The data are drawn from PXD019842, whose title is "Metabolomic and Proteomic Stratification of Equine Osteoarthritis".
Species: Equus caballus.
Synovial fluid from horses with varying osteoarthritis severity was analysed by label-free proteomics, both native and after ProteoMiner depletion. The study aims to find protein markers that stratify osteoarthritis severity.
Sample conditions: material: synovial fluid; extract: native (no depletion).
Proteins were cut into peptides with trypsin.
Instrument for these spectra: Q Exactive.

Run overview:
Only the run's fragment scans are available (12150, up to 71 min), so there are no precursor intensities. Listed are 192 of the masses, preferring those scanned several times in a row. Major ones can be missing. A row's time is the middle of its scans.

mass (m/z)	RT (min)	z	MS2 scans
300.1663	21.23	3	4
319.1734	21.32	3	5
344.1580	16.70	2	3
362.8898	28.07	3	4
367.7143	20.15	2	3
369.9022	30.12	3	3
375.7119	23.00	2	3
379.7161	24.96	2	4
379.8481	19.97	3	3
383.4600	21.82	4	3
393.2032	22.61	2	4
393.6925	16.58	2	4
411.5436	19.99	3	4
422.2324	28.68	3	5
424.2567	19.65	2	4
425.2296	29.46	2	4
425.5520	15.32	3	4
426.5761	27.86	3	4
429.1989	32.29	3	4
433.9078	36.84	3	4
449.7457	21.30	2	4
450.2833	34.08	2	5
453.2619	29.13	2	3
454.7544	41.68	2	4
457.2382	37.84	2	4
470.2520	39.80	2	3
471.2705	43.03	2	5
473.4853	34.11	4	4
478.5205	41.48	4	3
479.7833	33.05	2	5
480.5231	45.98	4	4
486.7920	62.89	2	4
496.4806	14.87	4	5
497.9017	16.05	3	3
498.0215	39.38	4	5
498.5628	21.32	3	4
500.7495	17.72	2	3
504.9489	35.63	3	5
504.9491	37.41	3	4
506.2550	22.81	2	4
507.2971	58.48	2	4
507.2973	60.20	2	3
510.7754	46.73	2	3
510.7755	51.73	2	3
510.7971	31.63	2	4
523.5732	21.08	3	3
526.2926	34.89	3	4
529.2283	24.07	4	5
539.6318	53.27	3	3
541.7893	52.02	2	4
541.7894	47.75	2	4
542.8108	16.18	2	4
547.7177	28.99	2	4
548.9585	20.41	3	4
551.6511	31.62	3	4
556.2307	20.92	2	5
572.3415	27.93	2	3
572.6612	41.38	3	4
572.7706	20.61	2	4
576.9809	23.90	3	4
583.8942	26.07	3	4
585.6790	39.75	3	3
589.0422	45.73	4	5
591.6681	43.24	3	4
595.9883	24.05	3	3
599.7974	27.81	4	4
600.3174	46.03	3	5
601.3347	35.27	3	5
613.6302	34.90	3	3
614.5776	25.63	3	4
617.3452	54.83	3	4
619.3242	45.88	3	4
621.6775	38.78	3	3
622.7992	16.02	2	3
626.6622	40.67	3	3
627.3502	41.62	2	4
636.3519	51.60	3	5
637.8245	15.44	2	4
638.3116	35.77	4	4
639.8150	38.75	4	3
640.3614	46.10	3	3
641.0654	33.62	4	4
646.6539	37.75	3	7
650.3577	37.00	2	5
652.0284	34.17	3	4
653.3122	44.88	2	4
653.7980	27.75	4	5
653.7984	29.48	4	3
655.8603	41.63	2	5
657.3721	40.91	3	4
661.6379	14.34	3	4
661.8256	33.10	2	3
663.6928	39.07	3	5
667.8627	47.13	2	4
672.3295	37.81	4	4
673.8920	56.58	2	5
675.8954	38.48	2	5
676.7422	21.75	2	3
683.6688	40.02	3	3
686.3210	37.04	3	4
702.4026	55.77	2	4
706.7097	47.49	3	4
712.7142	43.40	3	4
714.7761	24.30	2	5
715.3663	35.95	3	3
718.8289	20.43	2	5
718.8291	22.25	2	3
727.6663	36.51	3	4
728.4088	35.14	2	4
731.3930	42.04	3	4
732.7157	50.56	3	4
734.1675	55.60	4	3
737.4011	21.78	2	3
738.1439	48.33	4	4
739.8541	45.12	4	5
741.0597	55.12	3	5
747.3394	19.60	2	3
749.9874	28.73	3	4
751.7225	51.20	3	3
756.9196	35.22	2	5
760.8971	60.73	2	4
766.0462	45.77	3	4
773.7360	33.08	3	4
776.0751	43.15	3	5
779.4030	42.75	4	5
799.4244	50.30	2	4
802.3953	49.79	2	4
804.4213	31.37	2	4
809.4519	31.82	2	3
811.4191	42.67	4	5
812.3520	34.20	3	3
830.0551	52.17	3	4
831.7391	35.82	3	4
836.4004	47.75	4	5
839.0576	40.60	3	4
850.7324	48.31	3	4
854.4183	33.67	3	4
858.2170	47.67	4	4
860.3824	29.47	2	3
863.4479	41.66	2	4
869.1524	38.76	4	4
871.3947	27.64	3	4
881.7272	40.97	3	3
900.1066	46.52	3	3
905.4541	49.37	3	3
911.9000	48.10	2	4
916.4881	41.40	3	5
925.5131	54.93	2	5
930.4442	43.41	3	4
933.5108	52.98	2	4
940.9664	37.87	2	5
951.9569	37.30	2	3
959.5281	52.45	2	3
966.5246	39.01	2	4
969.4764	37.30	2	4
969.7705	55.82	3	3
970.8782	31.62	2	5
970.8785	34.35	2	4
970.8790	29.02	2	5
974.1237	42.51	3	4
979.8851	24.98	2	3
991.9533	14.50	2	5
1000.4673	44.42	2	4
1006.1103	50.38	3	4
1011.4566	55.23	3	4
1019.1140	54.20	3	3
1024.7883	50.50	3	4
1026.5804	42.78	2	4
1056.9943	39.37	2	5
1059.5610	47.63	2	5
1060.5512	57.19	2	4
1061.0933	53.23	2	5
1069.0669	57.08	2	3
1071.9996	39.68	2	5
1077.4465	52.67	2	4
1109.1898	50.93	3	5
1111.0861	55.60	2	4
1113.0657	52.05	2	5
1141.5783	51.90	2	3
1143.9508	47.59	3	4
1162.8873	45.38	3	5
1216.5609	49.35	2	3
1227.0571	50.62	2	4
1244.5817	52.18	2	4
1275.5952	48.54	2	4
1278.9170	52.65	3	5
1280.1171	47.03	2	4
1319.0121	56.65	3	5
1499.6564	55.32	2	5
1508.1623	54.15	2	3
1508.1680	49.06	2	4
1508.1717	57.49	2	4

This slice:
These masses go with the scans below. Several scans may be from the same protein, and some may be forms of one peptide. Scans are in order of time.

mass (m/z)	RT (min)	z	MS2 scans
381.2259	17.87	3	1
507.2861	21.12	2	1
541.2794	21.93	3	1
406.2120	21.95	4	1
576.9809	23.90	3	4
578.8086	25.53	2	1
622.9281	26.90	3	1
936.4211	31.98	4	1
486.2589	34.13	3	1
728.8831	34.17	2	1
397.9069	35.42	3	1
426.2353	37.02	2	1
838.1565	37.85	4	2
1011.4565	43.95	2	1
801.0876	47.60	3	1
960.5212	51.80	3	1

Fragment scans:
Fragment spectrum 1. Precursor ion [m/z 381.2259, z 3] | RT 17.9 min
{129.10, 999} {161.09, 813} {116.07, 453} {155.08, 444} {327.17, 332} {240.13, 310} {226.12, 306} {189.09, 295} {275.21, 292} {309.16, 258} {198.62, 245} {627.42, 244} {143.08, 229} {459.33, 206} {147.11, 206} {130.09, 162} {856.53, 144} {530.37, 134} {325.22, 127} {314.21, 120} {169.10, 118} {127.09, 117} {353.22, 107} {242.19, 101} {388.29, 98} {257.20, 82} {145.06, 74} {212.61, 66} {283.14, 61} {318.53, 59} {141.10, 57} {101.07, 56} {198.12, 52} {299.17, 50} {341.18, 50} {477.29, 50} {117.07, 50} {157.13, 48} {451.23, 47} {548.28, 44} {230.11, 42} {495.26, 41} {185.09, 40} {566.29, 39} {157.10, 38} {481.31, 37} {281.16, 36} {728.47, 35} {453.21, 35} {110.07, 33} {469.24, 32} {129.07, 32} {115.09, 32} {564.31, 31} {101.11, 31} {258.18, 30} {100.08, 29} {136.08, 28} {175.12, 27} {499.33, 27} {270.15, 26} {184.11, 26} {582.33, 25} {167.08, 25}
Sequence: TSPGATPAAIKK
Certainty: firm, 99%
Fragment matches: 129.10: y1-18; 161.09: a2; 327.17: int PGAT; 240.13: int PAA; 226.12: int PGA; 189.09: b2; 275.21: y2; 627.42: y6; 459.33: y4; 147.11: y1; 130.09: y1-17; 856.53: y9; 530.37: y5; 314.21: y6^2; 353.22: int PAAI; 388.29: y3; 257.20: y2-18; 318.53: y10^3; 341.18: int ATPA; 477.29: y10^2; 230.11: int GAT; 495.26: int PGATPA; 481.31: int PAAIK; 728.47: y7; 101.11: K immonium; 258.18: y2-17; 270.15: int ATP

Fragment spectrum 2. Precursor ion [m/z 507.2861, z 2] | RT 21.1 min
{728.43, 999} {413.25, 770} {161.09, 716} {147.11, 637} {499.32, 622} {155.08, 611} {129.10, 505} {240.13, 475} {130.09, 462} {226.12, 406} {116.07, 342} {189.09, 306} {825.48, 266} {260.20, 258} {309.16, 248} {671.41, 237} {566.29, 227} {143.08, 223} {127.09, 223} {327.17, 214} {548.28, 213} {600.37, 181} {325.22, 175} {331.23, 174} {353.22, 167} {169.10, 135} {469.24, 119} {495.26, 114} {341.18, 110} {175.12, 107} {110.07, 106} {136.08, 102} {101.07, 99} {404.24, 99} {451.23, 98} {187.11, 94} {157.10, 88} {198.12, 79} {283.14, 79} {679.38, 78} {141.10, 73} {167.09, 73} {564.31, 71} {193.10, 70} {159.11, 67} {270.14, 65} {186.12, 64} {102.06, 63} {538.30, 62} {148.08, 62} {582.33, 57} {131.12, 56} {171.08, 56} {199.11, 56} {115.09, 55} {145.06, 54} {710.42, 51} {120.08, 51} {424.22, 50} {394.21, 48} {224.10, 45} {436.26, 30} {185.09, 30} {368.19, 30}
Compared with scan 1, this peptide measures about 128.10 Da lighter. Shared peaks include that scan's b2 and y1. Shifted by that mass: scan 1's y3 to 260.20 (y2 here), y4 to 331.23 (y3 here), y6 to 499.32 (y5 here), y7 to 600.37 (y6 here), y9 to 728.43 (y8 here).
Sequence: TSPGATPAAIK
Certainty: firm, 99%
Fragment matches: 728.43: y8; 413.25: y9^2; 161.09: a2; 147.11: y1; 499.32: y5; 155.08: int PG; 129.10: y1-18; 240.13: int PAA; 130.09: y1-17; 226.12: int PGA; 189.09: b2; 825.48: y9; 260.20: y2; 671.41: y7; 143.08: int AA; 127.09: int PG-28; 327.17: int PGAT; 600.37: y6; 331.23: y3; 353.22: int PAAI; 169.10: int PA; 495.26: int PGATPA; 341.18: int ATPA; 404.24: y9-18^2; 157.10: int SP-28; 141.10: int PA-28; 270.14: int ATP; 171.08: b2-18; 199.11: int TP; 115.09: int AA-28; 710.42: y8-18; 424.22: int PGATP; 185.09: int SP

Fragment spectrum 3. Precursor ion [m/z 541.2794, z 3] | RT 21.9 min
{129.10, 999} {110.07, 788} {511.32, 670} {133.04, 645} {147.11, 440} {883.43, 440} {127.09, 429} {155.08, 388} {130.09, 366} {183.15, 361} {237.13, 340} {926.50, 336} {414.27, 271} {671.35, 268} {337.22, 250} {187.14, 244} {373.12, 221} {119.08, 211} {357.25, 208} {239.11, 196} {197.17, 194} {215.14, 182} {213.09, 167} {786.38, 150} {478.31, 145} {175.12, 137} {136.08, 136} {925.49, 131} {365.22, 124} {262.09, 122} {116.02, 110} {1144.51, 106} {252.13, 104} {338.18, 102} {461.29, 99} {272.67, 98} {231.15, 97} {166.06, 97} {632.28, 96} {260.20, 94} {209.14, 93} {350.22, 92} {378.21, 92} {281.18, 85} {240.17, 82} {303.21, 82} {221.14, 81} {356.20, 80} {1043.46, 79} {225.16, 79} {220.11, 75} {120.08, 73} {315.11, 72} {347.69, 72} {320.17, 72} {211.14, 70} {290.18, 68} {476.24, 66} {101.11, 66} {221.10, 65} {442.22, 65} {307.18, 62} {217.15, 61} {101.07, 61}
Sequence: KIVHTC(+57.02)PDC(+57.02)PGPIK
Certainty: firm, 99%
Fragment matches: 129.10: y1-18; 110.07: H immonium; 511.32: y5; 133.04: C(cam) immonium; 147.11: y1; 883.43: y8; 130.09: y1-17; 414.27: y4; 671.35: y6; 373.12: int C(+57.02)PD; 357.25: y3; 786.38: y7; 478.31: b4; 365.22: int PGPI; 1144.51: y10; 252.13: int PGP; 338.18: int VHT; 461.29: b4-17; 231.15: b4-17^2; 632.28: y11-18^2; 260.20: y2; 350.22: int IVH; 281.18: b5-18^2; 1043.46: y9; 225.16: b2-17; 315.11: int C(+57.02)PG; 320.17: int VHT-18; 290.18: b5^2; 476.24: b8^2; 101.11: a1; 442.22: y8^2

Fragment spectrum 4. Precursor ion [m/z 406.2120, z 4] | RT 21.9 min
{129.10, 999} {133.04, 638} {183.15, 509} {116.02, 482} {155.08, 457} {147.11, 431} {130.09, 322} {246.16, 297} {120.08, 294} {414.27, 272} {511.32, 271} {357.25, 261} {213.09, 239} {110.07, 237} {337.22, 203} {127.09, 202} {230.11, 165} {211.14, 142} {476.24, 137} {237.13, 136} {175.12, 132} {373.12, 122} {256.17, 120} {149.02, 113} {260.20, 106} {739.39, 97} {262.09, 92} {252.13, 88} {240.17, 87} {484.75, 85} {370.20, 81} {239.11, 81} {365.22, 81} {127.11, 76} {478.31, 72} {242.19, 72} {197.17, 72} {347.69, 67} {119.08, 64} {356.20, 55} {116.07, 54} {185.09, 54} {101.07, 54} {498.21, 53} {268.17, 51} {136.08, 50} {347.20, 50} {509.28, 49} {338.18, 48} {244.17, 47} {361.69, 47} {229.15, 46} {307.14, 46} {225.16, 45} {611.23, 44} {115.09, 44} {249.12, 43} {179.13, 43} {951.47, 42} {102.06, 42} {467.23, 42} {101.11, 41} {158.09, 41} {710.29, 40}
Same neutral mass as scan 3, at another charge and at about the same time. Recurring here: scan 3's b4, b8^2, y1, y2, y3, y4 and y5.
Sequence: KIVHTC(+57.02)PDC(+57.02)PGPIK
Certainty: firm, 99%
Fragment matches: 129.10: y1-18; 133.04: C(cam) immonium; 147.11: y1; 130.09: y1-17; 414.27: y4; 511.32: y5; 357.25: y3; 110.07: H immonium; 476.24: b8^2; 373.12: int C(+57.02)PD; 256.17: y5^2; 260.20: y2; 739.39: b6; 252.13: int PGP; 370.20: b6^2; 365.22: int PGPI; 478.31: b4; 242.19: b2; 498.21: int VHTC(+57.02); 268.17: int GPI; 338.18: int VHT; 361.69: b6-17^2; 225.16: b2-17; 179.13: y3^2; 951.47: b8; 467.23: b8-18^2; 101.11: a1

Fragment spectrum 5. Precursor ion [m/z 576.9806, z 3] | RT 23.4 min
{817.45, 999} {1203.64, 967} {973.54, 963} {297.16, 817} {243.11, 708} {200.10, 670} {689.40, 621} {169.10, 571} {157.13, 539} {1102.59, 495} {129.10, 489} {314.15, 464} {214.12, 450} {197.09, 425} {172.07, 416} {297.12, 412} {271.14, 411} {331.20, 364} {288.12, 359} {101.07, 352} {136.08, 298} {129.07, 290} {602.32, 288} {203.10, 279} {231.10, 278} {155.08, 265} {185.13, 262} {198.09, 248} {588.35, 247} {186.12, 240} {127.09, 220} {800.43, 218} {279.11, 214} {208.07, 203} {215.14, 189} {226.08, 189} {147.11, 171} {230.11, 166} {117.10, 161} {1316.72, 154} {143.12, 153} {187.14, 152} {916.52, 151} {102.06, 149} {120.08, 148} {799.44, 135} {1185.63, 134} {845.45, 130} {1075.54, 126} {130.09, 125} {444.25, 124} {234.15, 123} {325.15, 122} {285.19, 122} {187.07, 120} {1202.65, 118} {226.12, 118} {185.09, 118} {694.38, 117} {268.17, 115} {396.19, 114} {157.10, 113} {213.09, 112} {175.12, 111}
Sequence: VNGAAITQ(+0.98)GVQTTRPSK
Certainty: firm, 99%
Fragment matches: 817.45: y7; 1203.64: y11; 973.54: y9; 243.11: int NGA; 200.10: int GAA; 689.40: y6; 157.13: int AI-28; 1102.59: y10; 129.10: y1-18; 314.15: int NGAA; 214.12: b2; 197.09: b2-17; 172.07: int NG; 271.14: b3; 331.20: y3; 288.12: int TQ(+0.98)G; 101.07: Q immonium; 129.07: int GA; 602.32: y11^2; 203.10: int TT; 231.10: int TQ(+0.98); 185.13: int AI; 588.35: y5; 186.12: a2; 800.43: y7-17; 215.14: int IT; 147.11: y1; 230.11: int QT; 1316.72: y12; 187.14: int IT-28; 916.52: y8; 799.44: y7-18; 1185.63: y11-18; 130.09: y1-17; 234.15: y2; 325.15: b4-17; 187.07: int Q(+0.98)G; 185.09: int PS; 694.38: y13^2; 396.19: b5-17; 157.10: y3-18^2; 213.09: int TQ(+0.98)-18

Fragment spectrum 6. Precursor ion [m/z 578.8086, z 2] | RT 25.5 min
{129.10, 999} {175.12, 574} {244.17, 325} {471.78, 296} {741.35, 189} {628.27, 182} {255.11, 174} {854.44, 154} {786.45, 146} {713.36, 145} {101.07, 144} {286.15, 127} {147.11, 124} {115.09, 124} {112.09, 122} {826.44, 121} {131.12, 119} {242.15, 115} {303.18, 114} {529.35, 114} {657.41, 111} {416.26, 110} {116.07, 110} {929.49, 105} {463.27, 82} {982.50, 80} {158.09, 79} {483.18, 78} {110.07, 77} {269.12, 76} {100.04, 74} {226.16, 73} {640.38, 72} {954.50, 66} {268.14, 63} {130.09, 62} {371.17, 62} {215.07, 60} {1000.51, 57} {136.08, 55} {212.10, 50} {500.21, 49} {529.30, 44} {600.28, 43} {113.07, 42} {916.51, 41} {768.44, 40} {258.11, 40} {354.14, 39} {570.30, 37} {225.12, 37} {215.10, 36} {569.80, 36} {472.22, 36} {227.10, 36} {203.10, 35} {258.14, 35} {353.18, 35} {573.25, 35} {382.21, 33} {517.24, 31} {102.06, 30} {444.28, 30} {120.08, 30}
Sequence: REE(+57.02)VSNPIR
Certainty: tentative, 40%
Could also be: another sequence or form (tentative, 60%)
Fragment matches: 175.12: y1; 854.44: y7-17; 286.15: b2; 112.09: R-17 immonium; 982.50: b8; 158.09: y1-17; 269.12: b2-17; 954.50: a8; 268.14: b2-18; 1000.51: y8; 570.30: p-17^2; 569.80: p-18^2; 472.22: b3; 102.06: E immonium

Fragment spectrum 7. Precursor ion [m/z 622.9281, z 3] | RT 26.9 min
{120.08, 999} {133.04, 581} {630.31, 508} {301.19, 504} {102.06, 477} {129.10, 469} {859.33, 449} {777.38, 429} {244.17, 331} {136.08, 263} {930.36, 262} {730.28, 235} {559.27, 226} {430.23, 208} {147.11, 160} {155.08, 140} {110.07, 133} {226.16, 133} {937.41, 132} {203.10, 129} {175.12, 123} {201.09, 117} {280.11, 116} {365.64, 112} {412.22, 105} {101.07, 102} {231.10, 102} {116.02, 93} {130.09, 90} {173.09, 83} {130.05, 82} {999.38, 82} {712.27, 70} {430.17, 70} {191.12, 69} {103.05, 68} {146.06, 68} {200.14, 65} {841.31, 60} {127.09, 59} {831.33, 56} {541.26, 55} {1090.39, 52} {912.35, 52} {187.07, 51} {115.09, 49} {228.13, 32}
Sequence: none found

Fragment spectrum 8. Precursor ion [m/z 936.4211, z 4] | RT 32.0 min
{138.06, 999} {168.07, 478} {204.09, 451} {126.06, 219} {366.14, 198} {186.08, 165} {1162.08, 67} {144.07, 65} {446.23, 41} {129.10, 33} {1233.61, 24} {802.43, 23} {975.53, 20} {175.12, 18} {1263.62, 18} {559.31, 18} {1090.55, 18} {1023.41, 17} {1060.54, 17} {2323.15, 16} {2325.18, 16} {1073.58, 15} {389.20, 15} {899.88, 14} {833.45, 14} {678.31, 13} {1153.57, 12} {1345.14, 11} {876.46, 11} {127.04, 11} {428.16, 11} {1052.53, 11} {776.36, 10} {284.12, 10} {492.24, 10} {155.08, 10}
Sequence: YKGTAGNALVDGASQLVGEN(+1622.58)R
Certainty: good, 90%
Fragment matches: 138.06: HexNAc fragment oxonium; 168.07: HexNAc-2H2O oxonium; 204.09: HexNAc oxonium; 366.14: HexHexNAc oxonium; 186.08: HexNAc-H2O oxonium; 1162.08: Y1^2; 144.07: HexNAc fragment oxonium; 975.53: b10; 175.12: y1; 1263.62: Y2^2; 1090.55: b11; 1060.54: Y0^2; 2323.15: Y1; 876.46: b9

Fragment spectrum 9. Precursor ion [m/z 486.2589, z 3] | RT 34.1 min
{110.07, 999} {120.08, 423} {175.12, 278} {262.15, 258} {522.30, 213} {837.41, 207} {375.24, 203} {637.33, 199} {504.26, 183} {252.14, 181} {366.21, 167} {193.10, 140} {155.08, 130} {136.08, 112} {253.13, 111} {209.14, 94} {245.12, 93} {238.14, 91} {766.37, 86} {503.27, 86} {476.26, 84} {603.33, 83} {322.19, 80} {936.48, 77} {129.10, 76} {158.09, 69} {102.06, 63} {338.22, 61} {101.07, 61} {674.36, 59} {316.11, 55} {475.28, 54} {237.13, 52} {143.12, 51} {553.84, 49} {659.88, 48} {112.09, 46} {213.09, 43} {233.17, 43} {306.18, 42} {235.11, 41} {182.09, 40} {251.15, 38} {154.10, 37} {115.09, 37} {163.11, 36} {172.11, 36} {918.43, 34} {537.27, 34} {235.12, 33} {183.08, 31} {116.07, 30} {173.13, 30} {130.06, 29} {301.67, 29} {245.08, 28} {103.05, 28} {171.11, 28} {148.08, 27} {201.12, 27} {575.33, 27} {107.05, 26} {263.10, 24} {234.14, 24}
Sequence: QAALHVAEDFISR
Certainty: firm, 99%
Fragment matches: 110.07: H immonium; 120.08: F immonium; 175.12: y1; 262.15: y2; 522.30: y4; 837.41: y7; 375.24: y3; 637.33: y5; 504.26: b5-17; 252.14: b5-18^2; 366.21: b4-18; 253.13: b3-18; 209.14: int HV-28; 245.12: y2-17; 766.37: y6; 503.27: b5-18; 603.33: b6-17; 322.19: int ALH; 936.48: y8; 158.09: y1-17; 102.06: E immonium; 101.07: a1; 674.36: b7-17; 316.11: int AED; 237.13: int HV; 143.12: int VA-28; 112.09: R-17 immonium; 235.11: int DF-28; 182.09: b2-18; 251.15: int LH; 172.11: a2; 918.43: b9-17; 537.27: y9^2; 183.08: b2-17; 173.13: int IS-28; 301.67: b6-18^2; 245.08: int ED; 171.11: int VA; 201.12: int IS; 263.10: int DF

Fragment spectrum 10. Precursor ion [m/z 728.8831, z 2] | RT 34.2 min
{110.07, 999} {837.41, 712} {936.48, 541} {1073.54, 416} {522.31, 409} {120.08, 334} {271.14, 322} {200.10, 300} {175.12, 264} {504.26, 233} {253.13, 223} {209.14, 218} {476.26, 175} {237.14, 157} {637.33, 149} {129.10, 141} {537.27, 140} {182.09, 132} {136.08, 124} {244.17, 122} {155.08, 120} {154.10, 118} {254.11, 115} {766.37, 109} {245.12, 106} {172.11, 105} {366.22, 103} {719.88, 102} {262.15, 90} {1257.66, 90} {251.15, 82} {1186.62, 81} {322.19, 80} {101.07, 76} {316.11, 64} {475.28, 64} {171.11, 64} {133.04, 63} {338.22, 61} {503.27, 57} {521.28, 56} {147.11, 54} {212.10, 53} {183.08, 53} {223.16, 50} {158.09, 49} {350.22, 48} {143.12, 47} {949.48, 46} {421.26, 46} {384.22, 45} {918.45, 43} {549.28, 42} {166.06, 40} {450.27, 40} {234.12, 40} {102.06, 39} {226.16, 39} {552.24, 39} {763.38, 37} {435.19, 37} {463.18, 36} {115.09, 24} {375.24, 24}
Same neutral mass as scan 9, at another charge and at about the same time. Recurring here: that scan's y2, y3, y4, y5, y6, y7, y8 and y9^2.
Sequence: QAALHVAEDFISR
Certainty: firm, 99%
Fragment matches: 110.07: H immonium; 837.41: y7; 936.48: y8; 1073.54: y9; 522.31: y4; 120.08: F immonium; 271.14: b3; 200.10: b2; 175.12: y1; 504.26: b5-17; 253.13: b3-18; 209.14: int HV-28; 237.14: int HV; 637.33: y5; 537.27: y9^2; 182.09: b2-18; 254.11: b3-17; 766.37: y6; 245.12: y2-17; 172.11: a2; 366.22: b4-18; 719.88: p-18^2; 262.15: y2; 1257.66: y11; 251.15: int LH; 1186.62: y10; 322.19: int ALH; 101.07: a1; 316.11: int AED; 171.11: int VA; 503.27: b5-18; 521.28: b5; 183.08: b2-17; 223.16: int LH-28; 158.09: y1-17; 350.22: int LHV; 143.12: int VA-28; 421.26: int ALHV; 384.22: b4; 102.06: E immonium; 463.18: int AEDF; 375.24: y3

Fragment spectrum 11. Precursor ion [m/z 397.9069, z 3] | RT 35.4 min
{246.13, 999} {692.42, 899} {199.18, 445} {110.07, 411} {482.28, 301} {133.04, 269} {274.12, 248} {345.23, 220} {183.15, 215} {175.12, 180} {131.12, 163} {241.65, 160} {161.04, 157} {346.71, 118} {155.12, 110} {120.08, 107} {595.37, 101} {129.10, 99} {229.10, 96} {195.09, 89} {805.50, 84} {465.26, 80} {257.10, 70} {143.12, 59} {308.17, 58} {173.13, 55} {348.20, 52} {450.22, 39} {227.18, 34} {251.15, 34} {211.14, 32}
Sequence: LLC(+57.02)IPIHGIR
Certainty: firm, 99%
Fragment matches: 246.13: int LC(+57.02)-28; 692.42: y6; 199.18: a2; 110.07: H immonium; 482.28: y4; 133.04: C(cam) immonium; 274.12: int LC(+57.02); 345.23: y3; 183.15: int IP-28; 175.12: y1; 241.65: y4^2; 346.71: y6^2; 595.37: y5; 195.09: int HG; 805.50: y7; 465.26: y4-17; 308.17: int IHG; 348.20: int PIH; 227.18: b2; 251.15: int IH; 211.14: int IP

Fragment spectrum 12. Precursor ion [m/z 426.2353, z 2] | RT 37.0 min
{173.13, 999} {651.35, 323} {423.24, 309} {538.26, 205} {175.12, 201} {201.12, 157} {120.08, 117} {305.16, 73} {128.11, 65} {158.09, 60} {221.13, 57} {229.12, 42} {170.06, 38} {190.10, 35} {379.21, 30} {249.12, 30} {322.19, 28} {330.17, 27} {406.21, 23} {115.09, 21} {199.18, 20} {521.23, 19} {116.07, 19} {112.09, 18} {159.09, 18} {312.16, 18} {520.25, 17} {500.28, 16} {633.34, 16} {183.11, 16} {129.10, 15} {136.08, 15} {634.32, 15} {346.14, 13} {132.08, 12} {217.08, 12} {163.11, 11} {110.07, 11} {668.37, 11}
Sequence: SLLDTFR
Certainty: firm, 99%
Fragment matches: 173.13: a2; 651.35: y5; 423.24: y3; 538.26: y4; 175.12: y1; 201.12: b2; 120.08: F immonium; 305.16: y2-17; 158.09: y1-17; 221.13: int TF-28; 229.12: int LD; 249.12: int TF; 322.19: y2; 330.17: int LDT; 406.21: y3-17; 521.23: y4-17; 112.09: R-17 immonium; 312.16: int LDT-18; 520.25: y4-18; 633.34: y5-18; 183.11: b2-18; 634.32: y5-17; 217.08: int DT

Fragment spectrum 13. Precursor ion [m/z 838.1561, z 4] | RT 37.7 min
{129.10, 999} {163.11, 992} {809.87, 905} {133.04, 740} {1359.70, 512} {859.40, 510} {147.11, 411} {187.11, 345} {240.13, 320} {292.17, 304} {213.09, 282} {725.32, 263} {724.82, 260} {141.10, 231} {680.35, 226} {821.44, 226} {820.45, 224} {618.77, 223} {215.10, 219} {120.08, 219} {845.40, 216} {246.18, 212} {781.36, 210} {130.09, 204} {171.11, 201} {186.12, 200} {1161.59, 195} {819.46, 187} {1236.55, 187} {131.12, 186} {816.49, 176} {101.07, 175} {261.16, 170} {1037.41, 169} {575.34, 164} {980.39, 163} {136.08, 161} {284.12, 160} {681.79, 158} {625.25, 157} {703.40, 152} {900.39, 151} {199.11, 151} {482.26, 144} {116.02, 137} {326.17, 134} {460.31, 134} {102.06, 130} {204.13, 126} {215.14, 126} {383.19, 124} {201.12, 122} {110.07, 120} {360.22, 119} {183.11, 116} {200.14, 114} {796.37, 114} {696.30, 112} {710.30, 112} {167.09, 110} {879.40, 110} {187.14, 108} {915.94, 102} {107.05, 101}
Sequence: KAPDAGGC(+57.02)VH(+57.02)ADPDLGVLC(+57.02)PTGC(+57.02)QLQDTLVK
Certainty: tentative, 45%
Could also be: KAPDAGGC(+57.02)VHAD(+57.02)PDLGVLC(+57.02)PTGC(+57.02)QLQDTLVK (speculative, 10%); KAPD(+57.02)AGGC(+57.02)VHADPDLGVLC(+57.02)PTGC(+57.02)QLQDTLVK (speculative, 10%); (+57.02)-KAPDAGGC(+57.02)VHADPDLGVLC(+57.02)PTGC(+57.02)QLQDTLVK (speculative, 5%); another sequence or form (speculative, 30%)
The doubt is over which residue is modified.
Fragment matches (best match): 129.10: y1-18; 809.87: b16^2; 133.04: C(cam) immonium; 1359.70: y12; 859.40: b17^2; 147.11: y1; 725.32: b14^2 iso1; 724.82: b14^2; 680.35: y12^2; 618.77: b12^2; 246.18: y2; 781.36: b15^2; 130.09: y1-17; 1161.59: y10; 1236.55: b12; 816.49: y7; 101.07: Q immonium; 575.34: y5; 284.12: int APD; 703.40: y6; 482.26: int PDLGV; 326.17: int PDL; 460.31: y4; 383.19: int PDLG; 110.07: H immonium; 183.11: b2-17; 200.14: b2; 915.94: b18^2

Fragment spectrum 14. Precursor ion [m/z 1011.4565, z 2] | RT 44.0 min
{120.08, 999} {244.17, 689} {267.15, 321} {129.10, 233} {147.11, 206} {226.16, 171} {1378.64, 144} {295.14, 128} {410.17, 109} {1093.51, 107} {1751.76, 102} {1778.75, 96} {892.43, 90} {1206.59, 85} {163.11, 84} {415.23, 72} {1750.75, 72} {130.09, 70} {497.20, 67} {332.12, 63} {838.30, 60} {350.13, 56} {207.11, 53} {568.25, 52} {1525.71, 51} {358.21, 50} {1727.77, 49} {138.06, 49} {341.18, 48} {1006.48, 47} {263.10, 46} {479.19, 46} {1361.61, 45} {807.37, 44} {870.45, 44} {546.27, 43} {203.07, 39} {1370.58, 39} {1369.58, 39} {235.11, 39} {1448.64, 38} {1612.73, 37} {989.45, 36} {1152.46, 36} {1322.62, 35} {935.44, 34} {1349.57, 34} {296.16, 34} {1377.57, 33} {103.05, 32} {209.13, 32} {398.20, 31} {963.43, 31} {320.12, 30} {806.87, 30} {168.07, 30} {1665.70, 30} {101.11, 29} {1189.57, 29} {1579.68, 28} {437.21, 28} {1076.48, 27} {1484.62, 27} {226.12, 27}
Sequence: none found

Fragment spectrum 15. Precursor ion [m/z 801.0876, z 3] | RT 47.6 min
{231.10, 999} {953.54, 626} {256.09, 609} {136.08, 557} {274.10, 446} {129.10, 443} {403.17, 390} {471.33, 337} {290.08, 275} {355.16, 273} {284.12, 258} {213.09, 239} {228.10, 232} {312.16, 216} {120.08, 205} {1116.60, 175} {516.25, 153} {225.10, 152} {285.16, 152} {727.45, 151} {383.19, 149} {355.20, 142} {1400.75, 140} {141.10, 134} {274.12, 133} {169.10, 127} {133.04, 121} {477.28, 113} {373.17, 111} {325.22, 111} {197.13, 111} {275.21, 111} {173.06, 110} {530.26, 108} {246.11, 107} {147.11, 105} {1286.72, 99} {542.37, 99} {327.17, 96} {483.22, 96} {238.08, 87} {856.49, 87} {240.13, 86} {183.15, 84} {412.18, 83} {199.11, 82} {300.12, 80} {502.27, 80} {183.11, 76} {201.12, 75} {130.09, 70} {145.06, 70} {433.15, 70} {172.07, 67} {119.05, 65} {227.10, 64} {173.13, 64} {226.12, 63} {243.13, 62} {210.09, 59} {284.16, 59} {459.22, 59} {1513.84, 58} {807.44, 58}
Sequence: DGTVLC(+57.02)ELINGLYPEGQAPVKK
Certainty: firm, 99%
Fragment matches: 953.54: y9; 256.09: b3-18; 136.08: Y immonium; 274.10: b3; 129.10: y1-18; 403.17: int LC(+57.02)E; 471.33: y4; 290.08: int C(+57.02)E; 355.16: b4-18; 284.12: int PEG; 1116.60: y10; 516.25: int LC(+57.02)EL; 285.16: int ING; 727.45: y7; 1400.75: y13; 141.10: int AP-28; 274.12: int LC(+57.02); 169.10: int AP; 133.04: C(cam) immonium; 477.28: y9^2; 373.17: b4; 325.22: int PVK; 197.13: int PV; 275.21: y2; 173.06: b2; 246.11: a3; 147.11: y1; 1286.72: y12; 542.37: y5; 483.22: int PEGQA; 856.49: y8; 412.18: int PEGQ; 199.11: int PE-28; 183.11: int TV-18; 201.12: int TV; 130.09: y1-17; 145.06: a2; 172.07: int NG; 227.10: int PE; 173.13: int TV-28; 243.13: int EL; 1513.84: y14

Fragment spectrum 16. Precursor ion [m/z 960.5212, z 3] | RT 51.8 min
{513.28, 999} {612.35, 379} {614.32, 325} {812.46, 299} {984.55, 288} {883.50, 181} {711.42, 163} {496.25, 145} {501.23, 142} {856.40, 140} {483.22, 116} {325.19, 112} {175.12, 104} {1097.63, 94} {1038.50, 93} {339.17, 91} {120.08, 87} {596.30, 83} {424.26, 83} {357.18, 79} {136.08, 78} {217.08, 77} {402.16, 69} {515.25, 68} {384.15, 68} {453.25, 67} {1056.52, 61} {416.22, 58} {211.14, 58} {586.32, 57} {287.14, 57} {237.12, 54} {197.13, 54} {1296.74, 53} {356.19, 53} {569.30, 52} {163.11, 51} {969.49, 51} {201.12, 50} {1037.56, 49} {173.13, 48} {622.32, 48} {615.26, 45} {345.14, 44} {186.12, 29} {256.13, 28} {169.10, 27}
Sequence: VGSAADIPINVSETDLSLLTATVVPPSGR
Certainty: good, 90%
Fragment matches: 513.28: y5; 612.35: y6; 614.32: b7; 812.46: y8; 984.55: y10; 883.50: y9; 711.42: y7; 496.25: y5-17; 501.23: b6; 483.22: b6-18; 325.19: int PIN; 175.12: y1; 1097.63: y11; 339.17: int PPSG; 596.30: b7-18; 424.26: int PINV; 217.08: int SE; 416.22: y4; 211.14: int IP; 586.32: a7; 287.14: int GSAA; 197.13: int VP; 201.12: int LS; 1037.56: b11; 173.13: int LS-28; 345.14: int SAAD

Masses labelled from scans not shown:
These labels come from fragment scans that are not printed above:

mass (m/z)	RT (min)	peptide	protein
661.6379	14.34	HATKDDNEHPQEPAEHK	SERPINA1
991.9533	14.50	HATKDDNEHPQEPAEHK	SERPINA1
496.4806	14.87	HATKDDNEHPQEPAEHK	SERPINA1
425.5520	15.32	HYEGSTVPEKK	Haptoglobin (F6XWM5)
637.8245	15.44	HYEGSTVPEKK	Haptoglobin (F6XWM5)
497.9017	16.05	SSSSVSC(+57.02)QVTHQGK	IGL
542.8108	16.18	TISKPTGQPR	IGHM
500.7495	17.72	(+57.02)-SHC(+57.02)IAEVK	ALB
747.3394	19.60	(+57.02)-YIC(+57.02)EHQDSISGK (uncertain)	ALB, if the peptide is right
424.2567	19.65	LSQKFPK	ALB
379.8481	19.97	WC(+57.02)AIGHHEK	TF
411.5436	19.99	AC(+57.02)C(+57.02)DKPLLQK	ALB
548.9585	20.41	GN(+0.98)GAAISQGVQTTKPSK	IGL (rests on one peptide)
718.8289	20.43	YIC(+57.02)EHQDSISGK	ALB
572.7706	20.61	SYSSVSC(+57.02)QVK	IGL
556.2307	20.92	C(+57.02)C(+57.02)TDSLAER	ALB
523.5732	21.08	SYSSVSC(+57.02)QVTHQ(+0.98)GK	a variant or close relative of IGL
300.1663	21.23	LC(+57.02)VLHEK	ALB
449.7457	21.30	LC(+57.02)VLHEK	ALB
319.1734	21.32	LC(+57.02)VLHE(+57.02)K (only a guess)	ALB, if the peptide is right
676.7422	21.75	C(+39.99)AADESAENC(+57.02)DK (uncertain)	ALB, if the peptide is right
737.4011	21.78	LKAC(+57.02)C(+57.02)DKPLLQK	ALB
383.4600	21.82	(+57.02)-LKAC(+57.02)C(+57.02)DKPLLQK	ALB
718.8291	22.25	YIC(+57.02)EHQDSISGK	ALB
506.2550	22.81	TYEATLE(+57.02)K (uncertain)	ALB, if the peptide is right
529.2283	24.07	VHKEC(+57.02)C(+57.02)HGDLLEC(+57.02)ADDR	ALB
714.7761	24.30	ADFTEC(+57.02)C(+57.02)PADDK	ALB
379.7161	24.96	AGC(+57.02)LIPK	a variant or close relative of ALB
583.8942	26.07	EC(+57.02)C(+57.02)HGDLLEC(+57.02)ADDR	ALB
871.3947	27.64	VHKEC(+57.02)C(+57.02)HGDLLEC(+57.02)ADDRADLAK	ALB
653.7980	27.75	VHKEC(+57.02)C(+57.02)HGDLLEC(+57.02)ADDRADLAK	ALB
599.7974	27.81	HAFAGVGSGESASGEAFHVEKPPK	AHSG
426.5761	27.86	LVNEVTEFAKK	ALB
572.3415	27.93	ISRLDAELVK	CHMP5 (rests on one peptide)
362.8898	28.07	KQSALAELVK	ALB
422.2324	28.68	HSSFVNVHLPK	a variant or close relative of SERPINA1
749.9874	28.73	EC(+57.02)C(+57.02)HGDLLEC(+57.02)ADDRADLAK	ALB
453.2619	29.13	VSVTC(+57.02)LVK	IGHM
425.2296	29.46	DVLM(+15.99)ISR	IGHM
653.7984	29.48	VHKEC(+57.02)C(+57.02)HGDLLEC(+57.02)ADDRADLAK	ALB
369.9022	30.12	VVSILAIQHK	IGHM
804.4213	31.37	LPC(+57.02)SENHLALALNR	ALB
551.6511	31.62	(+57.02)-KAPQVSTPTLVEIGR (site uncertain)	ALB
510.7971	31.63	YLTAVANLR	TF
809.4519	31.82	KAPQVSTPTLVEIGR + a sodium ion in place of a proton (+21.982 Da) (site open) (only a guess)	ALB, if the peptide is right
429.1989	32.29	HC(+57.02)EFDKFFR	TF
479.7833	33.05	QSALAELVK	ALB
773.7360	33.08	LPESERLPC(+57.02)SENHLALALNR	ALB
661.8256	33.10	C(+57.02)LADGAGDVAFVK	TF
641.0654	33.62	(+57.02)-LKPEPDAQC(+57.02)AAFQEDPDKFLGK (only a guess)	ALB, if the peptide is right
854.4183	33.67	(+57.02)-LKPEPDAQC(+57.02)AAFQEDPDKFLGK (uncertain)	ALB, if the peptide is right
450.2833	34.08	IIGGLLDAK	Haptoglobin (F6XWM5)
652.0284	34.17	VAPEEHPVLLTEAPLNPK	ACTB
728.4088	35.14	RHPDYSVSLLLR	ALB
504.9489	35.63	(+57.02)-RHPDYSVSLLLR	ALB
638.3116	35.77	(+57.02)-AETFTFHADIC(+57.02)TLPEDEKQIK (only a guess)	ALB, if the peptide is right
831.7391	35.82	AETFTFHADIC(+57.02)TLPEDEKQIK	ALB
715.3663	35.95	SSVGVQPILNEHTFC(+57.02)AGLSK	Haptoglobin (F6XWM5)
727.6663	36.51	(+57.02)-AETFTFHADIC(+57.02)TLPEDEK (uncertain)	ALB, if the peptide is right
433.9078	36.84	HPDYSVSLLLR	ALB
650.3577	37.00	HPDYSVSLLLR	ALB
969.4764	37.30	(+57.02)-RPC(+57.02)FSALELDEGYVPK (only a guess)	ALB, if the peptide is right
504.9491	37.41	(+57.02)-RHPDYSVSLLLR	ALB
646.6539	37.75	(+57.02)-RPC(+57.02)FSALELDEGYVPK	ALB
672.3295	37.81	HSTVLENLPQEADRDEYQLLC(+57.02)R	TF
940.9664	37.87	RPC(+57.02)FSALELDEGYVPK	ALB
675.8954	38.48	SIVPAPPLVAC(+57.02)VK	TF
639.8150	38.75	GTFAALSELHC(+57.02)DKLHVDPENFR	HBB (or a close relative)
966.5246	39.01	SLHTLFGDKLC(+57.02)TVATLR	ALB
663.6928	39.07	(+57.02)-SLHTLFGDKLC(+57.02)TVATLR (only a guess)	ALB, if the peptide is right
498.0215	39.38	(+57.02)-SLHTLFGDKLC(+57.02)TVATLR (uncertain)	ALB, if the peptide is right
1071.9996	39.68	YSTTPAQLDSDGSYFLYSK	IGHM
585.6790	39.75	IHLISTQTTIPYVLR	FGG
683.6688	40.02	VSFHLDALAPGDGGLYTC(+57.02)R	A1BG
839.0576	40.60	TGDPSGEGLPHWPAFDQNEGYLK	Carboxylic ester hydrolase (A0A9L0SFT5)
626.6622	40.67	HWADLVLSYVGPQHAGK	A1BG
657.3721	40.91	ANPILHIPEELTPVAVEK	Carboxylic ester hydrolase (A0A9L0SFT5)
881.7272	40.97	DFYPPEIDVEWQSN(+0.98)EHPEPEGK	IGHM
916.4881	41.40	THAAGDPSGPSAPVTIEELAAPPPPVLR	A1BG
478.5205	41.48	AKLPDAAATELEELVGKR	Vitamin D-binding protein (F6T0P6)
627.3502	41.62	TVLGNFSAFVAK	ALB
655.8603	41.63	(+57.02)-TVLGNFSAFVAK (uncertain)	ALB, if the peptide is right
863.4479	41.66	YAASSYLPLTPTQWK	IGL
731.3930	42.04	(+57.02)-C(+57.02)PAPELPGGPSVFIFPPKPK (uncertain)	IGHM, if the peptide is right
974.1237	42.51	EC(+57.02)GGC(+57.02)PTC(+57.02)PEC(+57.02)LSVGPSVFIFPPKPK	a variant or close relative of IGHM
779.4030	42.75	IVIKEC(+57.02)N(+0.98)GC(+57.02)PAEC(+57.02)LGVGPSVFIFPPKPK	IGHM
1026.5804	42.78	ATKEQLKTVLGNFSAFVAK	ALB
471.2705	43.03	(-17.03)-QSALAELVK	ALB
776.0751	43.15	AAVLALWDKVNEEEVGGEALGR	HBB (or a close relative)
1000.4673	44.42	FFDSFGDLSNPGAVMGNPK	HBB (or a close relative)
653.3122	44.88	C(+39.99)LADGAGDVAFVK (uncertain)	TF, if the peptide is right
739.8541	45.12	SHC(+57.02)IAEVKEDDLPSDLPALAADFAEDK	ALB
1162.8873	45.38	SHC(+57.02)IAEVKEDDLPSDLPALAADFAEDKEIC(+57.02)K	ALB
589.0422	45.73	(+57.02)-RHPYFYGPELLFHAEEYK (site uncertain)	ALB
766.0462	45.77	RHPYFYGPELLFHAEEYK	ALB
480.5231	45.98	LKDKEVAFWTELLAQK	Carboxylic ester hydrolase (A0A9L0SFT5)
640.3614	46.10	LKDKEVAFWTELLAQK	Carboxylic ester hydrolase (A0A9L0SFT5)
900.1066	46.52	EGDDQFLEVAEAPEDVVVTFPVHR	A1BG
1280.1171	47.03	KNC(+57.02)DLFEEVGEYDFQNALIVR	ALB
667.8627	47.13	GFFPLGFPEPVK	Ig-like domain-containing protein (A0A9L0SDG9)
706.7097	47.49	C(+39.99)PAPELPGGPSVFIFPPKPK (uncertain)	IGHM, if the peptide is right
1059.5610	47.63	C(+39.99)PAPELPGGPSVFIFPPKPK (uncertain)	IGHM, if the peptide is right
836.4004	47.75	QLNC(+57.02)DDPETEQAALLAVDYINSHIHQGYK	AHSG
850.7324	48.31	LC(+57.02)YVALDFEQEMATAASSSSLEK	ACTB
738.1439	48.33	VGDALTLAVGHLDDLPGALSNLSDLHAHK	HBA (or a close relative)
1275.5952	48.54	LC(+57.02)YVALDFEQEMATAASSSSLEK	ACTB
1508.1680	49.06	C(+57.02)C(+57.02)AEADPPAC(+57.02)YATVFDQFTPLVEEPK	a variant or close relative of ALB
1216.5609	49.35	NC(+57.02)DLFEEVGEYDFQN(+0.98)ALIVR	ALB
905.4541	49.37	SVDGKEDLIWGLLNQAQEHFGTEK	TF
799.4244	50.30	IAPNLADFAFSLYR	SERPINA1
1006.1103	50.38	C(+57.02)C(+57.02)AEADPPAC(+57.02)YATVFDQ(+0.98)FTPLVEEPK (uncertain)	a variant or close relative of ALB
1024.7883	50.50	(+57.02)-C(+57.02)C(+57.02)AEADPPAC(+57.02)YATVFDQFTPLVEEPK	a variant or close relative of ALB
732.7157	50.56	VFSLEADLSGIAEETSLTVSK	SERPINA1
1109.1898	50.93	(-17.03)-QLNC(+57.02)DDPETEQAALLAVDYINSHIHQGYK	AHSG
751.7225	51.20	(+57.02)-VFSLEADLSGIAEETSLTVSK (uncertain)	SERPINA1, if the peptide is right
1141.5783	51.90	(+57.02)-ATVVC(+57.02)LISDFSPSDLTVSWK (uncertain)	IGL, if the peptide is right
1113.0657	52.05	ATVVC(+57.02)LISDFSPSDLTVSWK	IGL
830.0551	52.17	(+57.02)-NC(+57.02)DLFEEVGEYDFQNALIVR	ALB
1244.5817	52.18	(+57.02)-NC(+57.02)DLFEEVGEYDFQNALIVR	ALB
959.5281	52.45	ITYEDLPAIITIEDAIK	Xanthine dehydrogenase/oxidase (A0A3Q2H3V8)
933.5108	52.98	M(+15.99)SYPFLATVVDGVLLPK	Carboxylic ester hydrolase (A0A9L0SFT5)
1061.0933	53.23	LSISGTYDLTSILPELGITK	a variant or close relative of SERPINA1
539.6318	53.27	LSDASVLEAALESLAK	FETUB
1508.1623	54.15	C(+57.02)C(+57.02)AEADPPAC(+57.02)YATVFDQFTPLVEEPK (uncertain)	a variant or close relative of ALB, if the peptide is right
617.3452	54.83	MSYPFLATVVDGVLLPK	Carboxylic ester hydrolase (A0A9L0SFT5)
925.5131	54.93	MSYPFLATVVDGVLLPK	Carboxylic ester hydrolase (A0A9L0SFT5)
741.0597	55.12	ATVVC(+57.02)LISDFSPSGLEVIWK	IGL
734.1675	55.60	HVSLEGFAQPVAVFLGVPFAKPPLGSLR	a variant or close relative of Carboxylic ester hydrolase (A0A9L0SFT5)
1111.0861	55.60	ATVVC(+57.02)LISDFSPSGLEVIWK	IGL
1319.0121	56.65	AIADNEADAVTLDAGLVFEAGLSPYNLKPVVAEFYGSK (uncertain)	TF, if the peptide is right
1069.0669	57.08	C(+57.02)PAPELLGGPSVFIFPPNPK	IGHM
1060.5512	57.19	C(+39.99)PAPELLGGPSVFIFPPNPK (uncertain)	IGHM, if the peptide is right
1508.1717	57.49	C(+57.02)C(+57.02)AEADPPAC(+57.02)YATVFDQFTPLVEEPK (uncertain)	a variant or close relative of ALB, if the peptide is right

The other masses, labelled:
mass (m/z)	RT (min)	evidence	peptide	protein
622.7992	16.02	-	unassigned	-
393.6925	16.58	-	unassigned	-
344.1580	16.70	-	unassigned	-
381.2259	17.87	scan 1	TSPGATPAAIKK	CAPG
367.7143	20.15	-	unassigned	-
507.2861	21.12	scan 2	TSPGATPAAIK	CAPG
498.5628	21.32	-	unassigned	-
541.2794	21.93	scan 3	KIVHTC(+57.02)PDC(+57.02)PGPIK	FETUB
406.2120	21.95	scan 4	KIVHTC(+57.02)PDC(+57.02)PGPIK	FETUB
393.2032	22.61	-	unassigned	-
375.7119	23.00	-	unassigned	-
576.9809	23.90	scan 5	VNGAAITQ(+0.98)GVQTTRPSK	IGL
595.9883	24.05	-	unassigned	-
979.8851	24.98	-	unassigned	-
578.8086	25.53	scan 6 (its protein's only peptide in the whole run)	REE(+57.02)VSNPIR (only a guess)	Inositol 1,4,5-triphosphate receptor associated 2 (A0A9L0TP93), if the peptide is right (rests on one peptide)
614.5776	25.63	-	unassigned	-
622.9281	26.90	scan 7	unassigned	-
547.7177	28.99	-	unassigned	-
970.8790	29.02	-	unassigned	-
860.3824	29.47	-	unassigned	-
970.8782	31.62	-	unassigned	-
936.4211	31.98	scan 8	YKGTAGNALVDGASQLVGEN(+1622.58)R	FGB
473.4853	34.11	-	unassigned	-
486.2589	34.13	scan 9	QAALHVAEDFISR	CAPG
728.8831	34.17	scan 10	QAALHVAEDFISR	CAPG
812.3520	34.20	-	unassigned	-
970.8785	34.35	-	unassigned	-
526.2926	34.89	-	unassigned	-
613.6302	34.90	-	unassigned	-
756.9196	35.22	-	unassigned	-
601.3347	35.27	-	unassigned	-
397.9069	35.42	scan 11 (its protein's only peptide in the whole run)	LLC(+57.02)IPIHGIR	IMPA1 (rests on one peptide)
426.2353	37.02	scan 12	SLLDTFR	AMBP
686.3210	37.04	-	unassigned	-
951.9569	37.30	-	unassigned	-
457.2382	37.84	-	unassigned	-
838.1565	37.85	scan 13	KAPDAGGC(+57.02)VH(+57.02)ADPDLGVLC(+57.02)PTGC(+57.02)QLQDTLVK (only a guess)	FGB, if the peptide is right
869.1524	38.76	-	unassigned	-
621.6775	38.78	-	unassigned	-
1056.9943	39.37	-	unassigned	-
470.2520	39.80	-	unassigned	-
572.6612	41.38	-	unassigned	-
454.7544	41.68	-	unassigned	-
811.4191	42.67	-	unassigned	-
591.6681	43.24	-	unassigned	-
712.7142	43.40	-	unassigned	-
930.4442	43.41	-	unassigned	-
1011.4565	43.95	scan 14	unassigned	-
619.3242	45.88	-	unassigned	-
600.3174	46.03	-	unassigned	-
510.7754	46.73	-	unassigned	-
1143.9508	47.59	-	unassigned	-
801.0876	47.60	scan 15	DGTVLC(+57.02)ELINGLYPEGQAPVKK	TAGLN2
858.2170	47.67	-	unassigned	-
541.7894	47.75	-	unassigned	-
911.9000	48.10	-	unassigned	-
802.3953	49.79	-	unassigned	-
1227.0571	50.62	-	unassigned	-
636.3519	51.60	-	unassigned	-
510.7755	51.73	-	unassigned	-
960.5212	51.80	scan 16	VGSAADIPINVSETDLSLLTATVVPPSGR	FLNA
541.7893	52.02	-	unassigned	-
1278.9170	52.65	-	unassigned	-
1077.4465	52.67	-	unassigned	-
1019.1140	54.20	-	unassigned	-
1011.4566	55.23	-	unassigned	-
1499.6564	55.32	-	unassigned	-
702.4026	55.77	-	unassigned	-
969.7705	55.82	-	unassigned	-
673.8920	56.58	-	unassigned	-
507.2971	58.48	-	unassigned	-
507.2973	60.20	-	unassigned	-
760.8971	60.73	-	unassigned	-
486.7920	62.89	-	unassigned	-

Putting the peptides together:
- Scans 1, 2, 9 and 10: 3 peptides of Macrophage-capping protein (CAPG, A0A3Q2H7R9). These scans cover residues 233-244 and 413-425 of its 454 residues.